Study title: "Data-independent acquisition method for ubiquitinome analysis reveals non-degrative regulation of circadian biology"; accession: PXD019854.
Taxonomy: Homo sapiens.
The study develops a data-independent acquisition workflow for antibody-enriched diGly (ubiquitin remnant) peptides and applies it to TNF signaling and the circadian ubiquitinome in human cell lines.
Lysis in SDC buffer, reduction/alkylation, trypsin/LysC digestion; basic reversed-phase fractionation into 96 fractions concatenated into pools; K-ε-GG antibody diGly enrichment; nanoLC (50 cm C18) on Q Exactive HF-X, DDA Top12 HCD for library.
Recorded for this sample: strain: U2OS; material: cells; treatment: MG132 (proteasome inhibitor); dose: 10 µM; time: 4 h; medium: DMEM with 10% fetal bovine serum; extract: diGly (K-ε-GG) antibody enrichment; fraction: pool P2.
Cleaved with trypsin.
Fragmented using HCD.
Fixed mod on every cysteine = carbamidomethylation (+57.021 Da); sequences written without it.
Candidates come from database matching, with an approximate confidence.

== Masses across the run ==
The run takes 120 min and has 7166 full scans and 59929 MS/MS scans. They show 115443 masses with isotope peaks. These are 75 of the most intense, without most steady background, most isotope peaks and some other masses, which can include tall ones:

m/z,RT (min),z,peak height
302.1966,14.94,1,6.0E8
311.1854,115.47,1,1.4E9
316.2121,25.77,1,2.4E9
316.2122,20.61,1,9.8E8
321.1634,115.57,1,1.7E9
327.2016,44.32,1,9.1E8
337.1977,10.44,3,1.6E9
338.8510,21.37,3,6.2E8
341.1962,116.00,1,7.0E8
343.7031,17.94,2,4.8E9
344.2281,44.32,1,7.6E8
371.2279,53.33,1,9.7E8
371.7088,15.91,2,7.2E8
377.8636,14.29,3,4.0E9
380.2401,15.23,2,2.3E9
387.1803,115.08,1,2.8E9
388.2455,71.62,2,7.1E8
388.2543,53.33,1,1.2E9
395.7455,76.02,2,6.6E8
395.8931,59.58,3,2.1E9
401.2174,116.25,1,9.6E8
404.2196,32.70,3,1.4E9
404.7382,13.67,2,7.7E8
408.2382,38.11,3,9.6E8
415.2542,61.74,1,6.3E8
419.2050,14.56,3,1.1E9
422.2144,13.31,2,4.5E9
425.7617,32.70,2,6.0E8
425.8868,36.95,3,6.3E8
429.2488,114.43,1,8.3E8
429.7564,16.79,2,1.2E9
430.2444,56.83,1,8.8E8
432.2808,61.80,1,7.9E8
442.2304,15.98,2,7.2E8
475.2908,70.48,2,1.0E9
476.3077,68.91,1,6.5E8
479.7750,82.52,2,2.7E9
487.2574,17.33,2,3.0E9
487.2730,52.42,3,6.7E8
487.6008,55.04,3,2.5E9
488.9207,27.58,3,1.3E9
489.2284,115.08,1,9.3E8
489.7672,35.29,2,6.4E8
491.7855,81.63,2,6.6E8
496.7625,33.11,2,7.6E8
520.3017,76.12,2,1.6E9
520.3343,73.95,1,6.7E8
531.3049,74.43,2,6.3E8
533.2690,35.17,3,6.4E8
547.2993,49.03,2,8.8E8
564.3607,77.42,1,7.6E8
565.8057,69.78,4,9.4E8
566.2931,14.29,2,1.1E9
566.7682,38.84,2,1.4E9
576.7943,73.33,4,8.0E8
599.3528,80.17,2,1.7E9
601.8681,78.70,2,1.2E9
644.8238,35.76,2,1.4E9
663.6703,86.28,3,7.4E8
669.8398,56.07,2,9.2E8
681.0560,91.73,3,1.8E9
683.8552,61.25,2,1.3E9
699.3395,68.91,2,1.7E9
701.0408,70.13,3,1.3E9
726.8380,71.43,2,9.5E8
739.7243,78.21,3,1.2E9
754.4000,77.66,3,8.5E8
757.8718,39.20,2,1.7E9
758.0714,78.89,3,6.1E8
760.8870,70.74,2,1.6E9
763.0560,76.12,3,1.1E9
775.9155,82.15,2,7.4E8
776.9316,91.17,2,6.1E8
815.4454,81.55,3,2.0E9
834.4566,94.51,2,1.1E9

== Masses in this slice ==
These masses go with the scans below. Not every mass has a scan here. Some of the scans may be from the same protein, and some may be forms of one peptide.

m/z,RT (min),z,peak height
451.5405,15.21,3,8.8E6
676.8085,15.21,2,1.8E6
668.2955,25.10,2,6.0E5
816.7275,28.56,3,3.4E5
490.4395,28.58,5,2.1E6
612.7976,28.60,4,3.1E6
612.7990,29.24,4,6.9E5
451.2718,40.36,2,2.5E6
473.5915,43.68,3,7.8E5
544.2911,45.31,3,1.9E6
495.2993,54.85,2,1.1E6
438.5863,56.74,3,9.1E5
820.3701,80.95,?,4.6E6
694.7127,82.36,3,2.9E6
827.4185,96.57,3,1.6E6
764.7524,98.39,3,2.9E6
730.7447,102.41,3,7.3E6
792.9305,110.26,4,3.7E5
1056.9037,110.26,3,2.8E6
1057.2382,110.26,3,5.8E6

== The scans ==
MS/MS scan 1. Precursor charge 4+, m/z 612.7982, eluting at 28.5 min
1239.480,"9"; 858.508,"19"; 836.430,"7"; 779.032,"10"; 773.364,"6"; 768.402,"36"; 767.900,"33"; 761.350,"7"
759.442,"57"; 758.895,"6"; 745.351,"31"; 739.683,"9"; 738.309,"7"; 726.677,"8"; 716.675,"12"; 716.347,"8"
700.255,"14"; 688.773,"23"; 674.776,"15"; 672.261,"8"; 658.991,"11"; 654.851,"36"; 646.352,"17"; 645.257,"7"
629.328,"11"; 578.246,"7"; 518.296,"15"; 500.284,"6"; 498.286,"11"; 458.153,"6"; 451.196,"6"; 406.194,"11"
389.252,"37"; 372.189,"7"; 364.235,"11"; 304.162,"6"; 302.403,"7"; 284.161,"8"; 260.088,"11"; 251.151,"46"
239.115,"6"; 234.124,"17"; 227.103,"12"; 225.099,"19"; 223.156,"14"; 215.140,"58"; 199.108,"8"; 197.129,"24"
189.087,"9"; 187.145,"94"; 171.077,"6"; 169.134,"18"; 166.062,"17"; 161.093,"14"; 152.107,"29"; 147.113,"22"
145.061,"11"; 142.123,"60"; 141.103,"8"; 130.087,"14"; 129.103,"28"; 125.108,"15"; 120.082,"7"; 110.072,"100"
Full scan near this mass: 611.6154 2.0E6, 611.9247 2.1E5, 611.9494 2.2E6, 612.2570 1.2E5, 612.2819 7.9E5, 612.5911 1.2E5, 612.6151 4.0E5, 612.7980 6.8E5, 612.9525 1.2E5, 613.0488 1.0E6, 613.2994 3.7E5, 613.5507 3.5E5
Assigned peaks:
- 110.072: imm(H)
- 187.145: a2+
- 215.140: b2+
- 759.442: y5+
- 389.252: y2+
- 654.851: y10++
- 768.402: y12++ 13C
- 767.900: y12++
- 745.351: y19+++
- 129.103: y1-H2O+
- 197.129: b2-H2O+
- 147.113: y1+
- 225.099: int. SH
- 858.508: y6+
- 646.352: y4+
- 518.296: y3+
- 161.093: int. TS-CO
- 130.087: y1-NH3+
- 716.675: y18+++ 13C
- 227.103: int. PE
- 629.328: y4-NH3+
- 498.286: y7++
- 145.061: int. SG
- 658.991: y16+++
- 260.088: int. SGD
- 779.032: y20+++
- 189.087: int. TS
- 199.108: int. PT
- 284.161: b3-H2O+
- 716.347: y18+++
- 372.189: int. EK[+114.0429]
- 836.430: y13++
- 500.284: y3-H2O+
- 171.077: int. TS-H2O
- 451.196: int. ESHP
- 758.895: y12-H2O++
Best candidate: LTSGDSESHPEPTDHVLQEK[+114.0429]K
Match confidence: 99%
Could also be: none

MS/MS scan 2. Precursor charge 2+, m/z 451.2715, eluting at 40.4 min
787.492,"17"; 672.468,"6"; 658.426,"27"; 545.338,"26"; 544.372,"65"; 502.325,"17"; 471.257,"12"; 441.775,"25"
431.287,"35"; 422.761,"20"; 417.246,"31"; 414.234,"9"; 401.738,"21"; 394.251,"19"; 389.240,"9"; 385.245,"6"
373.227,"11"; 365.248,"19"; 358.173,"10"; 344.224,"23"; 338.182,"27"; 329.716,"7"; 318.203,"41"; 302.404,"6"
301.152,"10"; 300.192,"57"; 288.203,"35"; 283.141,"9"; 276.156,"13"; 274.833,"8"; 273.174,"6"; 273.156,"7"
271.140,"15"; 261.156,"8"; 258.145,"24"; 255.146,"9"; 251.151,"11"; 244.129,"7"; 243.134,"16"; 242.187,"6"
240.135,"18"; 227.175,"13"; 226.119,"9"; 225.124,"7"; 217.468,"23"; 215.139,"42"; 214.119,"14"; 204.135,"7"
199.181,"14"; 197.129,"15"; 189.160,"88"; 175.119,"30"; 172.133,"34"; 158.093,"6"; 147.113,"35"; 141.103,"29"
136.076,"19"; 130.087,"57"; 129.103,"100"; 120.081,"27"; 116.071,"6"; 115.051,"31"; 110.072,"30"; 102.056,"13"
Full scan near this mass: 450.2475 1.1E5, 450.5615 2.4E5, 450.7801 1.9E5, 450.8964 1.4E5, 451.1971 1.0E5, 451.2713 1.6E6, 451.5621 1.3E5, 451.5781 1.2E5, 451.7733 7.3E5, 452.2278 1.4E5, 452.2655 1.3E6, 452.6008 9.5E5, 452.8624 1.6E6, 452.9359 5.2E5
Assigned peaks:
- 129.103: y1-H2O+
- 130.087: y1-NH3+
- 147.113: y1+
- 658.426: y6+
- 545.338: y5+
- 226.119: b2-H2O+
- 329.716: y6++
- 244.129: b2+
- 273.174: y5++
Best candidate: KDLDGLIK
Match confidence: 35%
Could also be: KDILEGVK 25%
Different peptides fit this precursor.

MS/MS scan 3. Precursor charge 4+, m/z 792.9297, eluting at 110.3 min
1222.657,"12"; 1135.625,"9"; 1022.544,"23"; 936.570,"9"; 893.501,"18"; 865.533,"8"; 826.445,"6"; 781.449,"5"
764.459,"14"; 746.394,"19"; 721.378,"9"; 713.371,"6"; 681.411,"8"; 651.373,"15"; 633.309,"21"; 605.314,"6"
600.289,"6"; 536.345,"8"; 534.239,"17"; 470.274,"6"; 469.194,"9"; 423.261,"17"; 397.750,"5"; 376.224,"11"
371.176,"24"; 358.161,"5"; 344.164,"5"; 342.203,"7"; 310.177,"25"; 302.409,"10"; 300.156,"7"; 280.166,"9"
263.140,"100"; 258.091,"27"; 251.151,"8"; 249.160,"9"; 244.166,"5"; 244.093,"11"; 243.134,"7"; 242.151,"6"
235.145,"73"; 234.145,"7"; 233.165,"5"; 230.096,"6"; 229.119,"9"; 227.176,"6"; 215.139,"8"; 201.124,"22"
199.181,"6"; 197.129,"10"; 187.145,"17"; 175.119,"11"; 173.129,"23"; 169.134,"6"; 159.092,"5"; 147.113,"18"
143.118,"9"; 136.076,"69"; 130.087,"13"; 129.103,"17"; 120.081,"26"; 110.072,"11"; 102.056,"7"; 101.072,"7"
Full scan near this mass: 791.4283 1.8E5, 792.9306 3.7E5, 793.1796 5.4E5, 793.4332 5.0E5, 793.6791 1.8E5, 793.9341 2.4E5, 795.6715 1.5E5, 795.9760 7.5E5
Assigned peaks:
- 263.140: b2+
- 235.145: a2+
- 136.076: imm(Y)
- 258.091: int. PC
- 310.177: y2+
- 371.176: int. IPC
- 173.129: int. IS-CO
- 1022.544: y8+
- 201.124: int. IS
- 633.309: b5+
- 746.394: b6+
- 147.113: y1+
- 893.501: y7+
- 129.103: y1-H2O+
- 534.239: int. YIPC
- 423.261: y3+
- 651.373: y5+
- 764.459: y6+
- 130.087: y1-NH3+
- 1222.657: y10+
- 244.093: int. DQ
- 376.224: b3+
- 1135.625: y9+
- 229.119: int. ID
- 536.345: y4+
- 215.139: int. IE-CO
- 243.134: int. IE
- 101.072: imm(Q)
- 102.056: imm(E)
- 342.203: int. LDI
- 199.181: int. II-CO
- 242.151: int. QI
- 605.314: a5+
- 470.274: int. LNK[+114.0429]
- 230.096: int. PC-CO
- 227.176: int. II
- 358.161: int. ELD
Best candidate: VYIPCIYVLNK[+114.0429]IDQISIEELDIIYK
Match confidence: 99%
Could also be: none
Probable second peptide in the scan: HLLVFALAAPVM[+15.9949]SMVTYLGLSK/3 at m/z 793.11, with y2+ 234.145, b2+ 251.151, b6+ 681.411, y7+ 781.449, b8+ 865.533, b9+ 936.570

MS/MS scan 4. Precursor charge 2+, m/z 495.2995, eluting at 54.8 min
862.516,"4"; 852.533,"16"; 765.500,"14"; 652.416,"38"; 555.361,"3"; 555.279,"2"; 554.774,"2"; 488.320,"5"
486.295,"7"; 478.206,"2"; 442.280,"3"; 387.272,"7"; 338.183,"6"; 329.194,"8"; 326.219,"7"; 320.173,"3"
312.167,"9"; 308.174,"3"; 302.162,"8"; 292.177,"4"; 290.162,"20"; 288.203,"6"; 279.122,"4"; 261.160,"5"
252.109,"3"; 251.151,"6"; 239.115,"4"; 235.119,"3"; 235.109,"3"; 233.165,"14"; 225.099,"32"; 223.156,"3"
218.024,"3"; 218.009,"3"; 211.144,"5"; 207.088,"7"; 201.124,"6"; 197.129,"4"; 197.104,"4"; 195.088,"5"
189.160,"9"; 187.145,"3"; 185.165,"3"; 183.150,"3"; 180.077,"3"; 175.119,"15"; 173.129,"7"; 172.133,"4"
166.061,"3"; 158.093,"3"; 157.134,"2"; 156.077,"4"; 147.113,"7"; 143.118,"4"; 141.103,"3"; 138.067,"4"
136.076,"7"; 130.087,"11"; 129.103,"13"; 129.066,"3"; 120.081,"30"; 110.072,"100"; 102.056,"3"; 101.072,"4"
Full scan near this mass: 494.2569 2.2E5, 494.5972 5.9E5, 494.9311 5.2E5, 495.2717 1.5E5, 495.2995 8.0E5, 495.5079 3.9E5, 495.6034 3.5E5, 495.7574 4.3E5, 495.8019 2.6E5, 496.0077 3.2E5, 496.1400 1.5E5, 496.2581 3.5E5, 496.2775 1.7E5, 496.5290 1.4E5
Assigned peaks:
- 110.072: imm(H)
- 652.416: y6+
- 225.099: b2+
- 852.533: y8+
- 175.119: y1+
- 765.500: y7+
- 312.167: y3-NH3+
- 329.194: y3+
- 173.129: int. SL-CO
- 207.088: b2-H2O+
- 486.295: prec-H2O++
- 338.183: b3+
- 201.124: int. SL
- 211.144: int. LP
- 197.104: a2+
- 183.150: int. LP-CO
- 320.173: b3-H2O+
- 555.361: y5+
- 158.093: y1-NH3+
- 442.280: y4+
Best candidate: HSLPLLPGR
Match confidence: 99%
Could also be: none

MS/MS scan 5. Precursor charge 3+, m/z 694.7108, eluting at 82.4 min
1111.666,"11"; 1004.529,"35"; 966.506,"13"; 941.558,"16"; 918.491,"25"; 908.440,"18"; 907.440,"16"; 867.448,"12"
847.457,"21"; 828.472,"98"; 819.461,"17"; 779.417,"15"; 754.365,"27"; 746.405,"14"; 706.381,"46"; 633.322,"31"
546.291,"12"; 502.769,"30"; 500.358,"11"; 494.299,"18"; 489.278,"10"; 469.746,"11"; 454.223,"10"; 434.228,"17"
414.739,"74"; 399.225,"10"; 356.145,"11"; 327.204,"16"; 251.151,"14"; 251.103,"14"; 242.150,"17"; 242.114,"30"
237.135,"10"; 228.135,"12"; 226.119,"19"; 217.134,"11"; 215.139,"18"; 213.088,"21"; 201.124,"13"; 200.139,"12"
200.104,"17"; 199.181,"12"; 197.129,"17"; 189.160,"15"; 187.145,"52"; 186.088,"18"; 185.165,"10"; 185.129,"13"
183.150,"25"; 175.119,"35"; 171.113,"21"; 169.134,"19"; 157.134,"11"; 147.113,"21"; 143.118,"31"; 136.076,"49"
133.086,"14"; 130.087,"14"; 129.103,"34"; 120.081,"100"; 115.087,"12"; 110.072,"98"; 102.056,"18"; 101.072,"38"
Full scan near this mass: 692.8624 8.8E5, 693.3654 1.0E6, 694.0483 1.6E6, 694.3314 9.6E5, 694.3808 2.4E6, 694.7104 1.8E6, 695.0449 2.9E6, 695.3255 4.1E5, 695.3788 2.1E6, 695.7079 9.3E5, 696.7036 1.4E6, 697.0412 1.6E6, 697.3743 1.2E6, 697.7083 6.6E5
Assigned peaks:
- 120.081: imm(F)
- 828.472: y6+
- 414.739: y6++
- 101.072: imm(Q)
- 175.119: y1+
- 242.114: b3+
- 242.150: int. AGL
- 941.558: y7+
- 1111.666: y9+
- 489.278: y4+
Best candidate: SGPLGDQPFAGLLPK[+114.0429]NLSR via the M+1 peak
Match confidence: 85%
Could also be: none

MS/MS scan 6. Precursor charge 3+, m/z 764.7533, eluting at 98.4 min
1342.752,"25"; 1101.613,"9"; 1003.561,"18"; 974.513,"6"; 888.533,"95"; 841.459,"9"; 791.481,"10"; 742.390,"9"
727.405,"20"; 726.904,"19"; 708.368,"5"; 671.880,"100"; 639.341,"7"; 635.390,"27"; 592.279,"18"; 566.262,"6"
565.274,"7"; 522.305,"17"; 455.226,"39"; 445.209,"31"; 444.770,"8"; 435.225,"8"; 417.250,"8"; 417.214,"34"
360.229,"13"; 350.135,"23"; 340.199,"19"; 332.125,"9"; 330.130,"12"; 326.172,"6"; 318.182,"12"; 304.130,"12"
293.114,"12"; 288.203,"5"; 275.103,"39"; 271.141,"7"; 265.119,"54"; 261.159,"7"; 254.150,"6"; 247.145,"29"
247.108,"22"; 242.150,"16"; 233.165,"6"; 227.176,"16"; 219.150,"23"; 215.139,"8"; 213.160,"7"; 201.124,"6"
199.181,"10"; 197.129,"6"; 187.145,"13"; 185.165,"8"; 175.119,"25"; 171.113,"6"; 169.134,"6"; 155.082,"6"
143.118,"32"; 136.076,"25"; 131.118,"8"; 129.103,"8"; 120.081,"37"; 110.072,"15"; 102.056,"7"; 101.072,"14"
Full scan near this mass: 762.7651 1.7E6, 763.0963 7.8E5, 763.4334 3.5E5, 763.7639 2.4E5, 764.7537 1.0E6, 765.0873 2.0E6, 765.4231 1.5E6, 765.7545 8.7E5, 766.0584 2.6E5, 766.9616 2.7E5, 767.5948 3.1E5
Assigned peaks:
- 671.880: y11++
- 888.533: y8+
- 265.119: a2+
- 455.226: int. PK[+114.0429]D
- 275.103: b2-H2O+
- 120.081: imm(F)
- 143.118: int. GI-CO
- 445.209: b4-H2O+
- 247.145: int. FV
- 635.390: y5+
- 1342.752: y11+
- 136.076: imm(Y)
- 175.119: y1+
- 219.150: int. FV-CO
- 350.135: b3+
- 727.405: y12-H2O++ 13C
- 726.904: y12-H2O++
- 340.199: int. PK[+114.0429]
- 592.279: b5-H2O+
- 1003.561: y9+
- 522.305: y4+
- 242.150: int. LQ
- 101.072: imm(Q)
- 360.229: int. IFV
- 293.114: b2+
- 318.182: int. GIF
- 791.481: y7+
- 332.125: b3-H2O+
- 742.390: b12-H2O++
- 185.165: int. VL-CO
- 417.250: int. GIFV
- 444.770: y8++
- 102.056: a1+
- 213.160: int. VL
- 261.159: int. IF
- 201.124: int. LS
- 171.113: int. GI
- 155.082: int. PG
- 254.150: int. PGV
- 233.165: int. IF-CO
- 288.203: y2+
- 708.368: int. PK[+114.0429]DPGV
Best candidate: EYGIFVLQPK[+114.0429]DPGVLSFLR
Match confidence: 99%
Could also be: none

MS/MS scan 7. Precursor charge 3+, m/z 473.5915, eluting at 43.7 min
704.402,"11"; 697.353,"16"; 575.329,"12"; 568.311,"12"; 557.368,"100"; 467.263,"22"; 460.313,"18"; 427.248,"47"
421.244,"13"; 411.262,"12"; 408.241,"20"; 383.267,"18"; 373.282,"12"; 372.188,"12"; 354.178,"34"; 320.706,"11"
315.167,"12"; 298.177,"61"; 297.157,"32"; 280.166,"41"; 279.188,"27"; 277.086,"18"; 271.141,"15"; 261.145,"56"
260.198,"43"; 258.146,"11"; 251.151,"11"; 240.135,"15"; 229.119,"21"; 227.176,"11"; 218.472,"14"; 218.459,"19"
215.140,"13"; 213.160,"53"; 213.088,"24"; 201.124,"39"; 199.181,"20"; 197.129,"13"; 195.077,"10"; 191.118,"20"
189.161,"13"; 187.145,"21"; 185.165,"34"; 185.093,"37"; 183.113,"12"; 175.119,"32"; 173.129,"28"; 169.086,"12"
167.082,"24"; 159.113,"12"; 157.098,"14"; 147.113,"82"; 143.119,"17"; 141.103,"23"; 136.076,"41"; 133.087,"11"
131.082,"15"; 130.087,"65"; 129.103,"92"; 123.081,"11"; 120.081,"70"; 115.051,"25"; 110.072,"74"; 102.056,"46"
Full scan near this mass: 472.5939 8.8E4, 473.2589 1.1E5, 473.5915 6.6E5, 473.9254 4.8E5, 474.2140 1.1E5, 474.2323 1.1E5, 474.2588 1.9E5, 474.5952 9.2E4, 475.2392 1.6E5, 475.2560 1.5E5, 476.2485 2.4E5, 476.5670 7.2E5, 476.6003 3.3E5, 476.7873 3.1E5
Assigned peaks:
- 557.368: y5+
- 129.103: y1-H2O+
- 147.113: y1+
- 130.087: y1-NH3+
- 298.177: int. PSI
- 102.056: a1+
- 260.198: y2+
- 280.166: int. PSI-H2O
- 354.178: b2-H2O+
- 279.188: y5++
- 467.263: b3-H2O+
- 187.145: y3++
- 460.313: y4+
- 697.353: b5-H2O+
- 373.282: y3+
- 372.188: b2+
- 411.262: int. PSII
- 568.311: b4-H2O+
- 704.402: y6+
Best candidate: EK[+114.0429]ITEM[+15.9949]PSIIK
Match confidence: 99%
Could also be: none

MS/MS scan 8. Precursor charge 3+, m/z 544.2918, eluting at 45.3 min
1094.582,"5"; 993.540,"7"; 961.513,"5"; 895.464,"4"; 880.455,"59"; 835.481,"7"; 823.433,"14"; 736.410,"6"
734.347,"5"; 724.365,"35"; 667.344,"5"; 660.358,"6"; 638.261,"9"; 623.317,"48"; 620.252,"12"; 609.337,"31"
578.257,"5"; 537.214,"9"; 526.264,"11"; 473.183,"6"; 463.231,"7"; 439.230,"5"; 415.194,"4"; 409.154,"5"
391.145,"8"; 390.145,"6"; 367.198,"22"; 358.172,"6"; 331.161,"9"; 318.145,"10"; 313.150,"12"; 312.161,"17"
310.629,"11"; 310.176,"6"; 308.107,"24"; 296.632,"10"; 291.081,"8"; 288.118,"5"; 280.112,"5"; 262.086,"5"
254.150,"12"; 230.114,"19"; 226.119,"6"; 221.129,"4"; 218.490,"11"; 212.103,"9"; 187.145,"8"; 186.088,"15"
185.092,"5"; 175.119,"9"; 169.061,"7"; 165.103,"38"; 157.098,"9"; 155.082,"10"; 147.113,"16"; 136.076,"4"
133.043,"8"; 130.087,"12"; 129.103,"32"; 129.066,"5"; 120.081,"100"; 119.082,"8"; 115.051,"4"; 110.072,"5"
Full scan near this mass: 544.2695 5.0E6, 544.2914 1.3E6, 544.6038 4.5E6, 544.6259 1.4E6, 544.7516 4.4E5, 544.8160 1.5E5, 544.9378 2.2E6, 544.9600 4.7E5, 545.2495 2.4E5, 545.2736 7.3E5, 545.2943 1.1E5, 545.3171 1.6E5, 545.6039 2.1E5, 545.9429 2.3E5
Assigned peaks:
- 623.317: y5+
- 312.161: y5++
- 186.088: b2+
- 526.264: y4+
- 175.119: y1+
- 169.061: b2-NH3+
- 439.230: y3+
- 961.513: y9+
- 895.464: b8+
- 136.076: imm(Y)
Best candidate: GQLK[+114.0429]EPGALPSTYR
Match confidence: 99%
Could also be: none

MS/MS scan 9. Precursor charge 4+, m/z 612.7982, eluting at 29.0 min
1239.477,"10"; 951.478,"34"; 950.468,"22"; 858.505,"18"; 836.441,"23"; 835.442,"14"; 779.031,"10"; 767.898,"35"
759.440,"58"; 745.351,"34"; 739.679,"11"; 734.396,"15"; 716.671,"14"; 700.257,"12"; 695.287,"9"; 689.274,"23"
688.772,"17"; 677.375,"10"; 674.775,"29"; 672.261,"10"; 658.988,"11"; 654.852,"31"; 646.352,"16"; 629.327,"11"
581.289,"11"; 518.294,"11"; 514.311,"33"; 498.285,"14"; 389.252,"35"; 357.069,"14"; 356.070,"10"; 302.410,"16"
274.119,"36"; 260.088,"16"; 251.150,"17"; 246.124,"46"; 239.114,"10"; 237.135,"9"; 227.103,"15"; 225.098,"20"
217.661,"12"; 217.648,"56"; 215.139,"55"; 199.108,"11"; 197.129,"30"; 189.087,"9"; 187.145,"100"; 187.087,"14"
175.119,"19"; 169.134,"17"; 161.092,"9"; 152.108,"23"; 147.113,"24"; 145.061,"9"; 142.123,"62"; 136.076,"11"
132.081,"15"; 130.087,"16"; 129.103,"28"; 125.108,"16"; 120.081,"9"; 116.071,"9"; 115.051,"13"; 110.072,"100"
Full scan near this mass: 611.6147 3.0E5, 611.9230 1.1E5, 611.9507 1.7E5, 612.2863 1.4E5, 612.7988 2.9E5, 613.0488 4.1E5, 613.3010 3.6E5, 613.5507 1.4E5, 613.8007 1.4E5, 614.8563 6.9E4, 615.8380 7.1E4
Same precursor as scan 1. The peaks in common include scan 1's y5+, y6+, y7++, y10++, y12++, y16+++, y19+++ and y20+++.
Assigned peaks:
- 187.145: a2+
- 110.072: imm(H)
- 759.440: y5+
- 215.139: b2+
- 767.898: y12++
- 389.252: y2+
- 745.351: y19+++
- 654.852: y10++
- 197.129: b2-H2O+
- 129.103: y1-H2O+
- 147.113: y1+
- 225.098: int. SH
- 858.505: y6+
- 646.352: y4+
- 130.087: y1-NH3+
- 260.088: int. SGD
- 227.103: int. PE
- 498.285: y7++
- 629.327: y4-NH3+
- 518.294: y3+
- 658.988: y16+++
- 199.108: int. PT
- 779.031: y20+++
- 189.087: int. TS
- 161.092: int. TS-CO
- 145.061: int. SG
- 237.135: int. HV
Best candidate: LTSGDSESHPEPTDHVLQEK[+114.0429]K
Match confidence: 99%
Could also be: none

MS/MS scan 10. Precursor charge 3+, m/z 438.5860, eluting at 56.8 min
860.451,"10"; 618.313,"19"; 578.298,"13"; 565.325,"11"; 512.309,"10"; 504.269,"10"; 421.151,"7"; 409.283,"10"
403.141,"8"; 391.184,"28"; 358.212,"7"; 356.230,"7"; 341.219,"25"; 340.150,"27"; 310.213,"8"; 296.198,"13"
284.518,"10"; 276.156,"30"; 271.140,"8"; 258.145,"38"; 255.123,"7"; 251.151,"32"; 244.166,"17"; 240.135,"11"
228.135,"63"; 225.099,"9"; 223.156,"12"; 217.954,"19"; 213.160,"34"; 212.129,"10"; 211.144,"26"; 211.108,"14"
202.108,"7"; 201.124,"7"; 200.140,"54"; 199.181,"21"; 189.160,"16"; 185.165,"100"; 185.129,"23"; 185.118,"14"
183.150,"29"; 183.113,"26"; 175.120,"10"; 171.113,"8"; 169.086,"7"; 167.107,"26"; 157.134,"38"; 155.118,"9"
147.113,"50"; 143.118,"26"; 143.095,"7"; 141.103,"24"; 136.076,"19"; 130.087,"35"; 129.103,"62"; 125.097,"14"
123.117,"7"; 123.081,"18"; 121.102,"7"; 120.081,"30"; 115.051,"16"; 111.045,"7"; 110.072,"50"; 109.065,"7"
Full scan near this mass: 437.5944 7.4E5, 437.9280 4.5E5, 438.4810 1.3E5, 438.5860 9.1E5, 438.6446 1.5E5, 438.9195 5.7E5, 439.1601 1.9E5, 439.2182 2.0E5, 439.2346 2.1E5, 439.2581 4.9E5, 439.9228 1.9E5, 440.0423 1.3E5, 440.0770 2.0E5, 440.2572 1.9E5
Assigned peaks:
- 228.135: b2+
- 129.103: y1-H2O+
- 200.140: a2+
- 147.113: y1+
- 258.145: y2-H2O+
- 130.087: y1-NH3+
- 276.156: y2+
- 391.184: y3+
- 341.219: b3+
- 618.313: y5+
- 211.108: b2-NH3+
- 504.269: y4+
- 860.451: y6+
Best candidate: INLLK[+114.0429]NIDEK
Match confidence: 99%
Could also be: none

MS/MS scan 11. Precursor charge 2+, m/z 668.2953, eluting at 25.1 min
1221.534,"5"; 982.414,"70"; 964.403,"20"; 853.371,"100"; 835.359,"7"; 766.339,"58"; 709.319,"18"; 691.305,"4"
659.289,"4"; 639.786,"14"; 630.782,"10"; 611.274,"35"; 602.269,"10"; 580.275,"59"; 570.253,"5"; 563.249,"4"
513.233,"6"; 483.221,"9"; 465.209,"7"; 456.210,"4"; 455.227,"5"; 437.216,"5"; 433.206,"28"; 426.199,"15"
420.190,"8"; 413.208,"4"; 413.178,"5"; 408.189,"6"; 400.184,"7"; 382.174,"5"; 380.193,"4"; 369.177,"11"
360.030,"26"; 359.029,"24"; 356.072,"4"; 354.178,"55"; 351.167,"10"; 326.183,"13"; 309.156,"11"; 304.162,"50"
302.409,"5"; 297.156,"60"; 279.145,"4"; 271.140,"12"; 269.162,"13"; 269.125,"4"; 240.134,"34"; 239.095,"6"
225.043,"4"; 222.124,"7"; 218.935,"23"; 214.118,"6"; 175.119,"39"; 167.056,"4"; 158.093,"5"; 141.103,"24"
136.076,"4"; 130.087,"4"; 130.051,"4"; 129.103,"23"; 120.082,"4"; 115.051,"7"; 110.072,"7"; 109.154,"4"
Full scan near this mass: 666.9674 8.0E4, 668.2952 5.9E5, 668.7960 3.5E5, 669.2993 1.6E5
Assigned peaks:
- 853.371: y7+
- 982.414: y8+
- 580.275: y4+
- 766.339: y6+
- 354.178: b2+
- 304.162: y2+
- 175.119: y1+
- 433.206: y3+
- 964.403: y8-H2O+
- 709.319: y5+
- 326.183: a2+
- 483.221: b3+
- 835.359: y7-H2O+
- 465.209: b3-H2O+
- 570.253: b4+
- 455.227: a3+
- 158.093: y1-NH3+
- 659.289: prec-H2O++
- 691.305: y5-H2O+
- 120.082: imm(F)
- 563.249: y4-NH3+
Best candidate: [-17.0265]-QK[+114.0429]ESGEFEER
Match confidence: 99%
Could also be: none

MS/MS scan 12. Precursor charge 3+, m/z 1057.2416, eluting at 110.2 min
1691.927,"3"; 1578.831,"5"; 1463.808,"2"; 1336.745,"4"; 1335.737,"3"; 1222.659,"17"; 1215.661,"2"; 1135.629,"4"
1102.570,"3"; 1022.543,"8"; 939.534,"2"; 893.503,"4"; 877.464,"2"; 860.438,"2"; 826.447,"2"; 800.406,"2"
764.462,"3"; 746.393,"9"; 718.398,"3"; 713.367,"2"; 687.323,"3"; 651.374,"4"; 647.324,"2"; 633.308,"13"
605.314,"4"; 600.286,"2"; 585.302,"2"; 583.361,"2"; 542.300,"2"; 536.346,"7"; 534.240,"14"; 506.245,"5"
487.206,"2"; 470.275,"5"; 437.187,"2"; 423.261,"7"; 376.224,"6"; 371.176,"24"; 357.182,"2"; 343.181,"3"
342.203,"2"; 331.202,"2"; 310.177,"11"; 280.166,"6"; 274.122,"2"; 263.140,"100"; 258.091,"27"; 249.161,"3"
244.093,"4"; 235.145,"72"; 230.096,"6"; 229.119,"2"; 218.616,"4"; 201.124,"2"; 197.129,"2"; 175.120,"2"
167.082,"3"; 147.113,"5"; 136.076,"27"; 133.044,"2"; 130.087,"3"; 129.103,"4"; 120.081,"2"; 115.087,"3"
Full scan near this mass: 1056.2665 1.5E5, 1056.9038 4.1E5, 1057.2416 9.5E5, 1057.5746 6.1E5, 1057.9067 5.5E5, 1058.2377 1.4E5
Assigned peaks:
- 263.140: b2+
- 235.145: a2+
- 136.076: imm(Y)
- 258.091: int. PC
- 371.176: int. IPC
- 1222.659: y10+
- 534.240: int. YIPC
- 633.308: b5+
- 310.177: y2+
- 746.393: b6+
- 1022.543: y8+
- 423.261: y3+
- 536.346: y4+
- 376.224: b3+
- 230.096: int. PC-CO
- 1578.831: y13+
- 147.113: y1+
- 470.275: int. LNK[+114.0429]
- 651.374: y5+
- 893.503: y7+
- 1135.629: y9+
- 244.093: int. DQ
- 605.314: a5+
- 129.103: y1-H2O+
- 1336.745: y11+ 13C
- 1335.737: y11+
- 764.462: y6+
- 130.087: y1-NH3+
- 1691.927: y14+
- 718.398: a6+
- 201.124: int. IS
- 583.361: int. LNK[+114.0429]I
- 342.203: int. LDI
- 274.122: int. CI
- 229.119: int. ID
- 585.302: int. NK[+114.0429]ID
- 437.187: int. CIY
- 1463.808: y12+
- 487.206: int. EELD
- 133.044: imm(C(cam))
Best candidate: VYIPCIYVLNK[+114.0429]IDQISIEELDIIYK via the M+1 peak
Match confidence: 98%
Could also be: none

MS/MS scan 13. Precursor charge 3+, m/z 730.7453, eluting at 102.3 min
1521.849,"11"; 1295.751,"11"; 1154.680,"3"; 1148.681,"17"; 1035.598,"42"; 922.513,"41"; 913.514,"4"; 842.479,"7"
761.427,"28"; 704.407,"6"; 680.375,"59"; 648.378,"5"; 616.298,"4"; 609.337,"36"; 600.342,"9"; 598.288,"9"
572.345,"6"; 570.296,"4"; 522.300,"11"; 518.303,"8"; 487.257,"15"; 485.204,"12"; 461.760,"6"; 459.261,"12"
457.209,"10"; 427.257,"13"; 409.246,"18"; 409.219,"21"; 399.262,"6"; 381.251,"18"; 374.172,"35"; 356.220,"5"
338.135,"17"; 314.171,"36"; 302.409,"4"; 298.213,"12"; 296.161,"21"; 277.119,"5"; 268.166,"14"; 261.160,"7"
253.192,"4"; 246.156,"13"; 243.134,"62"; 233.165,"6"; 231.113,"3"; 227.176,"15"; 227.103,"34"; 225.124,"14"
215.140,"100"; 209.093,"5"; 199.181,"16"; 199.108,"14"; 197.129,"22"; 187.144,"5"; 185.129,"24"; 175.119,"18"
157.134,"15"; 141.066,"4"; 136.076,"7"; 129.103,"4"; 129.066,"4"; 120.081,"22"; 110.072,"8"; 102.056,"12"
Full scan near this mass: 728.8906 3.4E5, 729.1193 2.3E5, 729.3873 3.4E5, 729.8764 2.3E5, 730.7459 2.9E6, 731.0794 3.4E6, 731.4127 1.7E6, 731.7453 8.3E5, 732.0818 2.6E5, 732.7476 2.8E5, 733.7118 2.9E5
Assigned peaks:
- 215.140: a2+
- 243.134: b2+
- 680.375: y6+
- 1035.598: y8+
- 922.513: y7+
- 314.171: b3+
- 609.337: y5+
- 374.172: int. PEF
- 227.103: int. EP
- 761.427: y12++
- 185.129: int. LA
- 120.081: imm(F)
- 296.161: b3-H2O+
- 409.219: y3+
- 175.119: y1+
- 409.246: b4-H2O+
- 1148.681: y9+
- 199.181: int. LL-CO
- 157.134: int. LA-CO
- 227.176: int. LL
- 487.257: int. PEFI
- 199.108: int. EP-CO
- 225.124: b2-H2O+
- 246.156: y2+
- 427.257: b4+
- 298.213: int. LAL
- 102.056: a1+
- 1295.751: y10+
- 1521.849: y12+
- 522.300: y4+
- 600.342: int. PEFIL
- 518.303: y8++
- 136.076: imm(Y)
- 261.160: int. FI
- 842.479: int. PEFILK[+114.0429]
- 233.165: int. FI-CO
- 461.760: y7++
- 399.262: a4+
- 356.220: int. LLE
- 277.119: int. EF
- 648.378: y10++
- 209.093: int. EP-H2O
Best candidate: ELALLEPEFILK[+114.0429]ASLYAR
Match confidence: 99%
Could also be: none

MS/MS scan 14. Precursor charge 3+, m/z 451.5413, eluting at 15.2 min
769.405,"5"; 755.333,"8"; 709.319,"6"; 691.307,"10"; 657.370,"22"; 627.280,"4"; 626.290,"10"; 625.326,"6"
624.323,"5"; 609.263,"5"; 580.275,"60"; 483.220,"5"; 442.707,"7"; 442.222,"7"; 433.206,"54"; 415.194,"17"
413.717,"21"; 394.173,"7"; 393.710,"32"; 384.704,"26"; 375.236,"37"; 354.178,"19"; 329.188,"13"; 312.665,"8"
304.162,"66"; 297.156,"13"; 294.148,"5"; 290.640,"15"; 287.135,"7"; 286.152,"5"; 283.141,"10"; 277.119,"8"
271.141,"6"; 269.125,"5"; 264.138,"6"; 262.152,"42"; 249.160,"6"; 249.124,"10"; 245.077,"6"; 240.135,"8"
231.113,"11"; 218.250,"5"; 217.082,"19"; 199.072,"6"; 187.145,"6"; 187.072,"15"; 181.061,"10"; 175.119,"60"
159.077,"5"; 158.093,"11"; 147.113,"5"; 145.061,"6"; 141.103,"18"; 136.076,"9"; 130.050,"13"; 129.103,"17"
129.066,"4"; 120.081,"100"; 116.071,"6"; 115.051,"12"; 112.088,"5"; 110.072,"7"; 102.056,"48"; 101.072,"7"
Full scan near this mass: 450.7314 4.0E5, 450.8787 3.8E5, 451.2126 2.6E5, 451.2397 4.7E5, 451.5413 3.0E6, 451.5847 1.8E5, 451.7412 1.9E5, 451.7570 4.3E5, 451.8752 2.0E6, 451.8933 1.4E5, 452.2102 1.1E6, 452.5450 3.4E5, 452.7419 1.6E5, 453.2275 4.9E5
Relative to scan 11, this peptide measures about 17.03 Da heavier. The peaks in common include scan 11's y1+, y2+, y3+, y4+ and y5+.
Assigned peaks:
- 120.081: imm(F)
- 304.162: y2+
- 175.119: y1+
- 580.275: y4+
- 433.206: y3+
- 102.056: imm(E)
- 354.178: b2-NH3+
- 217.082: int. ES
- 415.194: y3-H2O+
- 290.640: y4++
- 187.072: int. GE
- 158.093: y1-NH3+
- 691.307: y5-H2O+
- 626.290: b5-H2O+
- 249.124: int. EF-CO
- 755.333: b6-H2O+
- 277.119: int. EF
- 101.072: a1+
- 287.135: y2-NH3+
- 709.319: y5+
- 199.072: int. ES-H2O
- 145.061: int. SG
- 483.220: b3-NH3+
- 286.152: y2-H2O+
- 112.088: imm(R-NH3)
- 159.077: int. GE-CO
- 294.148: b4++
- 627.280: b5-NH3+
Best candidate: QK[+114.0429]ESGEFEER
Match confidence: 99%
Could also be: none

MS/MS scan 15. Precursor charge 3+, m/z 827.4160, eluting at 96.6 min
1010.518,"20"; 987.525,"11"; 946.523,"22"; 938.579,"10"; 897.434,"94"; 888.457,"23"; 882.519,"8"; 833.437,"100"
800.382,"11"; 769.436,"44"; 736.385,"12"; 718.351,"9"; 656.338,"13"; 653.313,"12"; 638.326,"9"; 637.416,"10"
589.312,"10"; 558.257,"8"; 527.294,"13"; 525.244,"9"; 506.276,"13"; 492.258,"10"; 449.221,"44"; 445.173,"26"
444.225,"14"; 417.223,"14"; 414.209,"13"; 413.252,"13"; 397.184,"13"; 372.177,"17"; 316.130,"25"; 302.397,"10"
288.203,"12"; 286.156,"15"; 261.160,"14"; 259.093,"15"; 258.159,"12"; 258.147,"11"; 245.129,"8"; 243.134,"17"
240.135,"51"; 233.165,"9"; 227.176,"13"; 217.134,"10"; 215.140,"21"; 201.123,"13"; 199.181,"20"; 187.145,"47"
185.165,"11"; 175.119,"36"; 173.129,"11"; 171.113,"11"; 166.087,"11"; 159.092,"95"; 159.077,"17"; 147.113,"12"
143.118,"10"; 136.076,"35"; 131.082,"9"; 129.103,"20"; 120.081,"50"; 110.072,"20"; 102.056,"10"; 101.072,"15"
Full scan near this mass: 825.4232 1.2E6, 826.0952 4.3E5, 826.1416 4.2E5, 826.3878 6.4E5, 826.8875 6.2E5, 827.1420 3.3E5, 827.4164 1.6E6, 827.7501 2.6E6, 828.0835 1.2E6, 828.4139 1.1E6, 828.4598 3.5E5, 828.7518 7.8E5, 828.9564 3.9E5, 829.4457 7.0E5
Assigned peaks:
- 833.437: y7-CH4SO+
- 159.092: imm(W)
- 897.434: y7+
- 240.135: b3-H2O+
- 120.081: imm(F)
- 449.221: y7++
- 175.119: y1+
- 445.173: int. WEE
- 316.130: int. WE
- 946.523: y8-CH4SO+
- 215.140: int. EL-CO
- 1010.518: y8+
- 199.181: int. LI-CO
- 159.077: b2+
- 243.134: int. EL
- 372.177: int. EEL
- 259.093: int. EE
- 286.156: int. VW
- 444.225: b4+
- 417.223: y7-CH4SO++
- 413.252: int. GK[+114.0429]L
- 527.294: int. NGK[+114.0429]L
- 227.176: int. LI
- 414.209: int. NGK[+114.0429]
- 506.276: y4+
- 653.313: y5+
- 288.203: y2+
- 258.159: int. VW-CO
- 736.385: y6-CH4SO+
- 800.382: y6+
- 258.147: b3+
- 589.312: y5-CH4SO+
- 102.056: imm(E)
- 131.082: a2+
- 558.257: int. WEEL
- 245.129: y4-NH3++
Best candidate: ASVWEELIENGK[+114.0429]LPFM[+15.9949]AM[+15.9949]LR
Match confidence: 99%
Could also be: none

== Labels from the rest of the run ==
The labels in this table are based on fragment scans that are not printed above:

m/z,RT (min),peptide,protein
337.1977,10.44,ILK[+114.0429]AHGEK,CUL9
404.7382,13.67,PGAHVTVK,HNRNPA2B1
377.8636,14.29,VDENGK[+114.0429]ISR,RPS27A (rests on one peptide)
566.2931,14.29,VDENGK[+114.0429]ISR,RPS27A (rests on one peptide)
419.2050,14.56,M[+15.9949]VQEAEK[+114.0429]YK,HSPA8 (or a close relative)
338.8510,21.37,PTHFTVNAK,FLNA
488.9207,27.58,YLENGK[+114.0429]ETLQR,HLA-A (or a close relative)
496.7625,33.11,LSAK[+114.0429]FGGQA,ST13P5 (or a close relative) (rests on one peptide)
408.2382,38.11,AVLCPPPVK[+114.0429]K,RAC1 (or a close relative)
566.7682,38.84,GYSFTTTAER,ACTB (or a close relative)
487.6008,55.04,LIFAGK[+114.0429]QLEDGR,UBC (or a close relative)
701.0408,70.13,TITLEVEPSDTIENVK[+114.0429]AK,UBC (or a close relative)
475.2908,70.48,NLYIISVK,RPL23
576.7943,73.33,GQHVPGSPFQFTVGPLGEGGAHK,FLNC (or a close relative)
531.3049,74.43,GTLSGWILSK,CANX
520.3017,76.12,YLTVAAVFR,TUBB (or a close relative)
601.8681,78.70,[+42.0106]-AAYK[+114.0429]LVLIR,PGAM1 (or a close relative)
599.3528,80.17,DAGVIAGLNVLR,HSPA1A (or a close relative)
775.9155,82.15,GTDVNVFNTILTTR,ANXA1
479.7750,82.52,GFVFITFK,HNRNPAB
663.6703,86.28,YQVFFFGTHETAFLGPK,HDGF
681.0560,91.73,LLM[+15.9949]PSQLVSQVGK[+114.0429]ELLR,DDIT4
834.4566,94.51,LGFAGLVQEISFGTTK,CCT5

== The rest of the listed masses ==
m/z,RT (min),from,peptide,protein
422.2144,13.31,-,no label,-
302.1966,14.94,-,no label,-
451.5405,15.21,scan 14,QK[+114.0429]ESGEFEER,TEP1
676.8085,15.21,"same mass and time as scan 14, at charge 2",QK[+114.0429]ESGEFEER,TEP1
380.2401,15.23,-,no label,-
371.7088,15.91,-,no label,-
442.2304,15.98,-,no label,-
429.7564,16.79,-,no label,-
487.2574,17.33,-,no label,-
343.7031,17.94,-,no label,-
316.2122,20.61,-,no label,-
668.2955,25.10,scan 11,[-17.0265]-QK[+114.0429]ESGEFEER,TEP1
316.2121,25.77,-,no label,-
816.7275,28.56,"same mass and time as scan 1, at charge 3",LTSGDSESHPEPTDHVLQEK[+114.0429]K,TEP1
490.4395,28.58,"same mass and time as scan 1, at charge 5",LTSGDSESHPEPTDHVLQEK[+114.0429]K,TEP1
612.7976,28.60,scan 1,LTSGDSESHPEPTDHVLQEK[+114.0429]K,TEP1
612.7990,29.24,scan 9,LTSGDSESHPEPTDHVLQEK[+114.0429]K,TEP1
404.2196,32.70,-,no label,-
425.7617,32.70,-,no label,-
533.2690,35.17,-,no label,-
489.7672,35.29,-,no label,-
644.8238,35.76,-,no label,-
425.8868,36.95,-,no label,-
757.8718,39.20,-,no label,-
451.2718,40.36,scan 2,KDLDGLIK (only a guess),-
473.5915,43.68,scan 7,EK[+114.0429]ITEM[+15.9949]PSIIK,DNAJC13
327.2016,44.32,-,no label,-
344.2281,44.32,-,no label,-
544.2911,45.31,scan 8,GQLK[+114.0429]EPGALPSTYR,TEP1
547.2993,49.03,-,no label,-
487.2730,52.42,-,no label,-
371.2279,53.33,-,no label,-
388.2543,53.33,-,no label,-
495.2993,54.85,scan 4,HSLPLLPGR,TEP1
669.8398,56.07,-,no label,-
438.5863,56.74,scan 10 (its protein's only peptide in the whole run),INLLK[+114.0429]NIDEK,HPF1 (rests on one peptide)
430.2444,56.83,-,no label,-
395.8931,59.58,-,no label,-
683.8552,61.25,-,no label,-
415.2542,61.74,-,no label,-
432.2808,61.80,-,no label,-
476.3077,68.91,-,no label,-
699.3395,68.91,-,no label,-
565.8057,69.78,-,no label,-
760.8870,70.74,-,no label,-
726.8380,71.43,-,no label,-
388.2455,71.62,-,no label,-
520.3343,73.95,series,"likely a PEG-type polymer or detergent, one of a series 44.026 Da apart in neutral mass",-
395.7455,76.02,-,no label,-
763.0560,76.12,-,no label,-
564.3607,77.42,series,"likely a PEG-type polymer or detergent, one of a series 44.026 Da apart in neutral mass",-
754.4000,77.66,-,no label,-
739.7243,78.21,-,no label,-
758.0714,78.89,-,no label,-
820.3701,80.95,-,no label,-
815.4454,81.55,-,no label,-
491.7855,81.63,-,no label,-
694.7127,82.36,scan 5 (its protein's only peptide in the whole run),SGPLGDQPFAGLLPK[+114.0429]NLSR via the M+1 peak,RPUSD3 (rests on one peptide)
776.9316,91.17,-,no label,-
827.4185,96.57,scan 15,ASVWEELIENGK[+114.0429]LPFM[+15.9949]AM[+15.9949]LR,TEP1
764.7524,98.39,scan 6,EYGIFVLQPK[+114.0429]DPGVLSFLR,TEP1
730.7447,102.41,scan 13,ELALLEPEFILK[+114.0429]ASLYAR,TEP1
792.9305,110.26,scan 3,VYIPCIYVLNK[+114.0429]IDQISIEELDIIYK,DRG1
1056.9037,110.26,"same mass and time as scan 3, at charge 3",VYIPCIYVLNK[+114.0429]IDQISIEELDIIYK,DRG1
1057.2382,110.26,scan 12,VYIPCIYVLNK[+114.0429]IDQISIEELDIIYK via the M+1 peak,DRG1
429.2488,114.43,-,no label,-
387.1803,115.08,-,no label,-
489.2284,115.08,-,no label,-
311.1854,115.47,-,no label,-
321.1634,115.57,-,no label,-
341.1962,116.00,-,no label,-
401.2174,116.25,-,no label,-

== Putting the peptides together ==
- Scans 1, 4, 6, 8, 9, 11, 13, 14 and 15: 7 peptides of Telomerase protein component 1 (TEP1, Q99973). These scans cover residues 225-245, 279-296, 509-528, 669-677, 1224-1237 and 2422-2450 of its 2627 residues.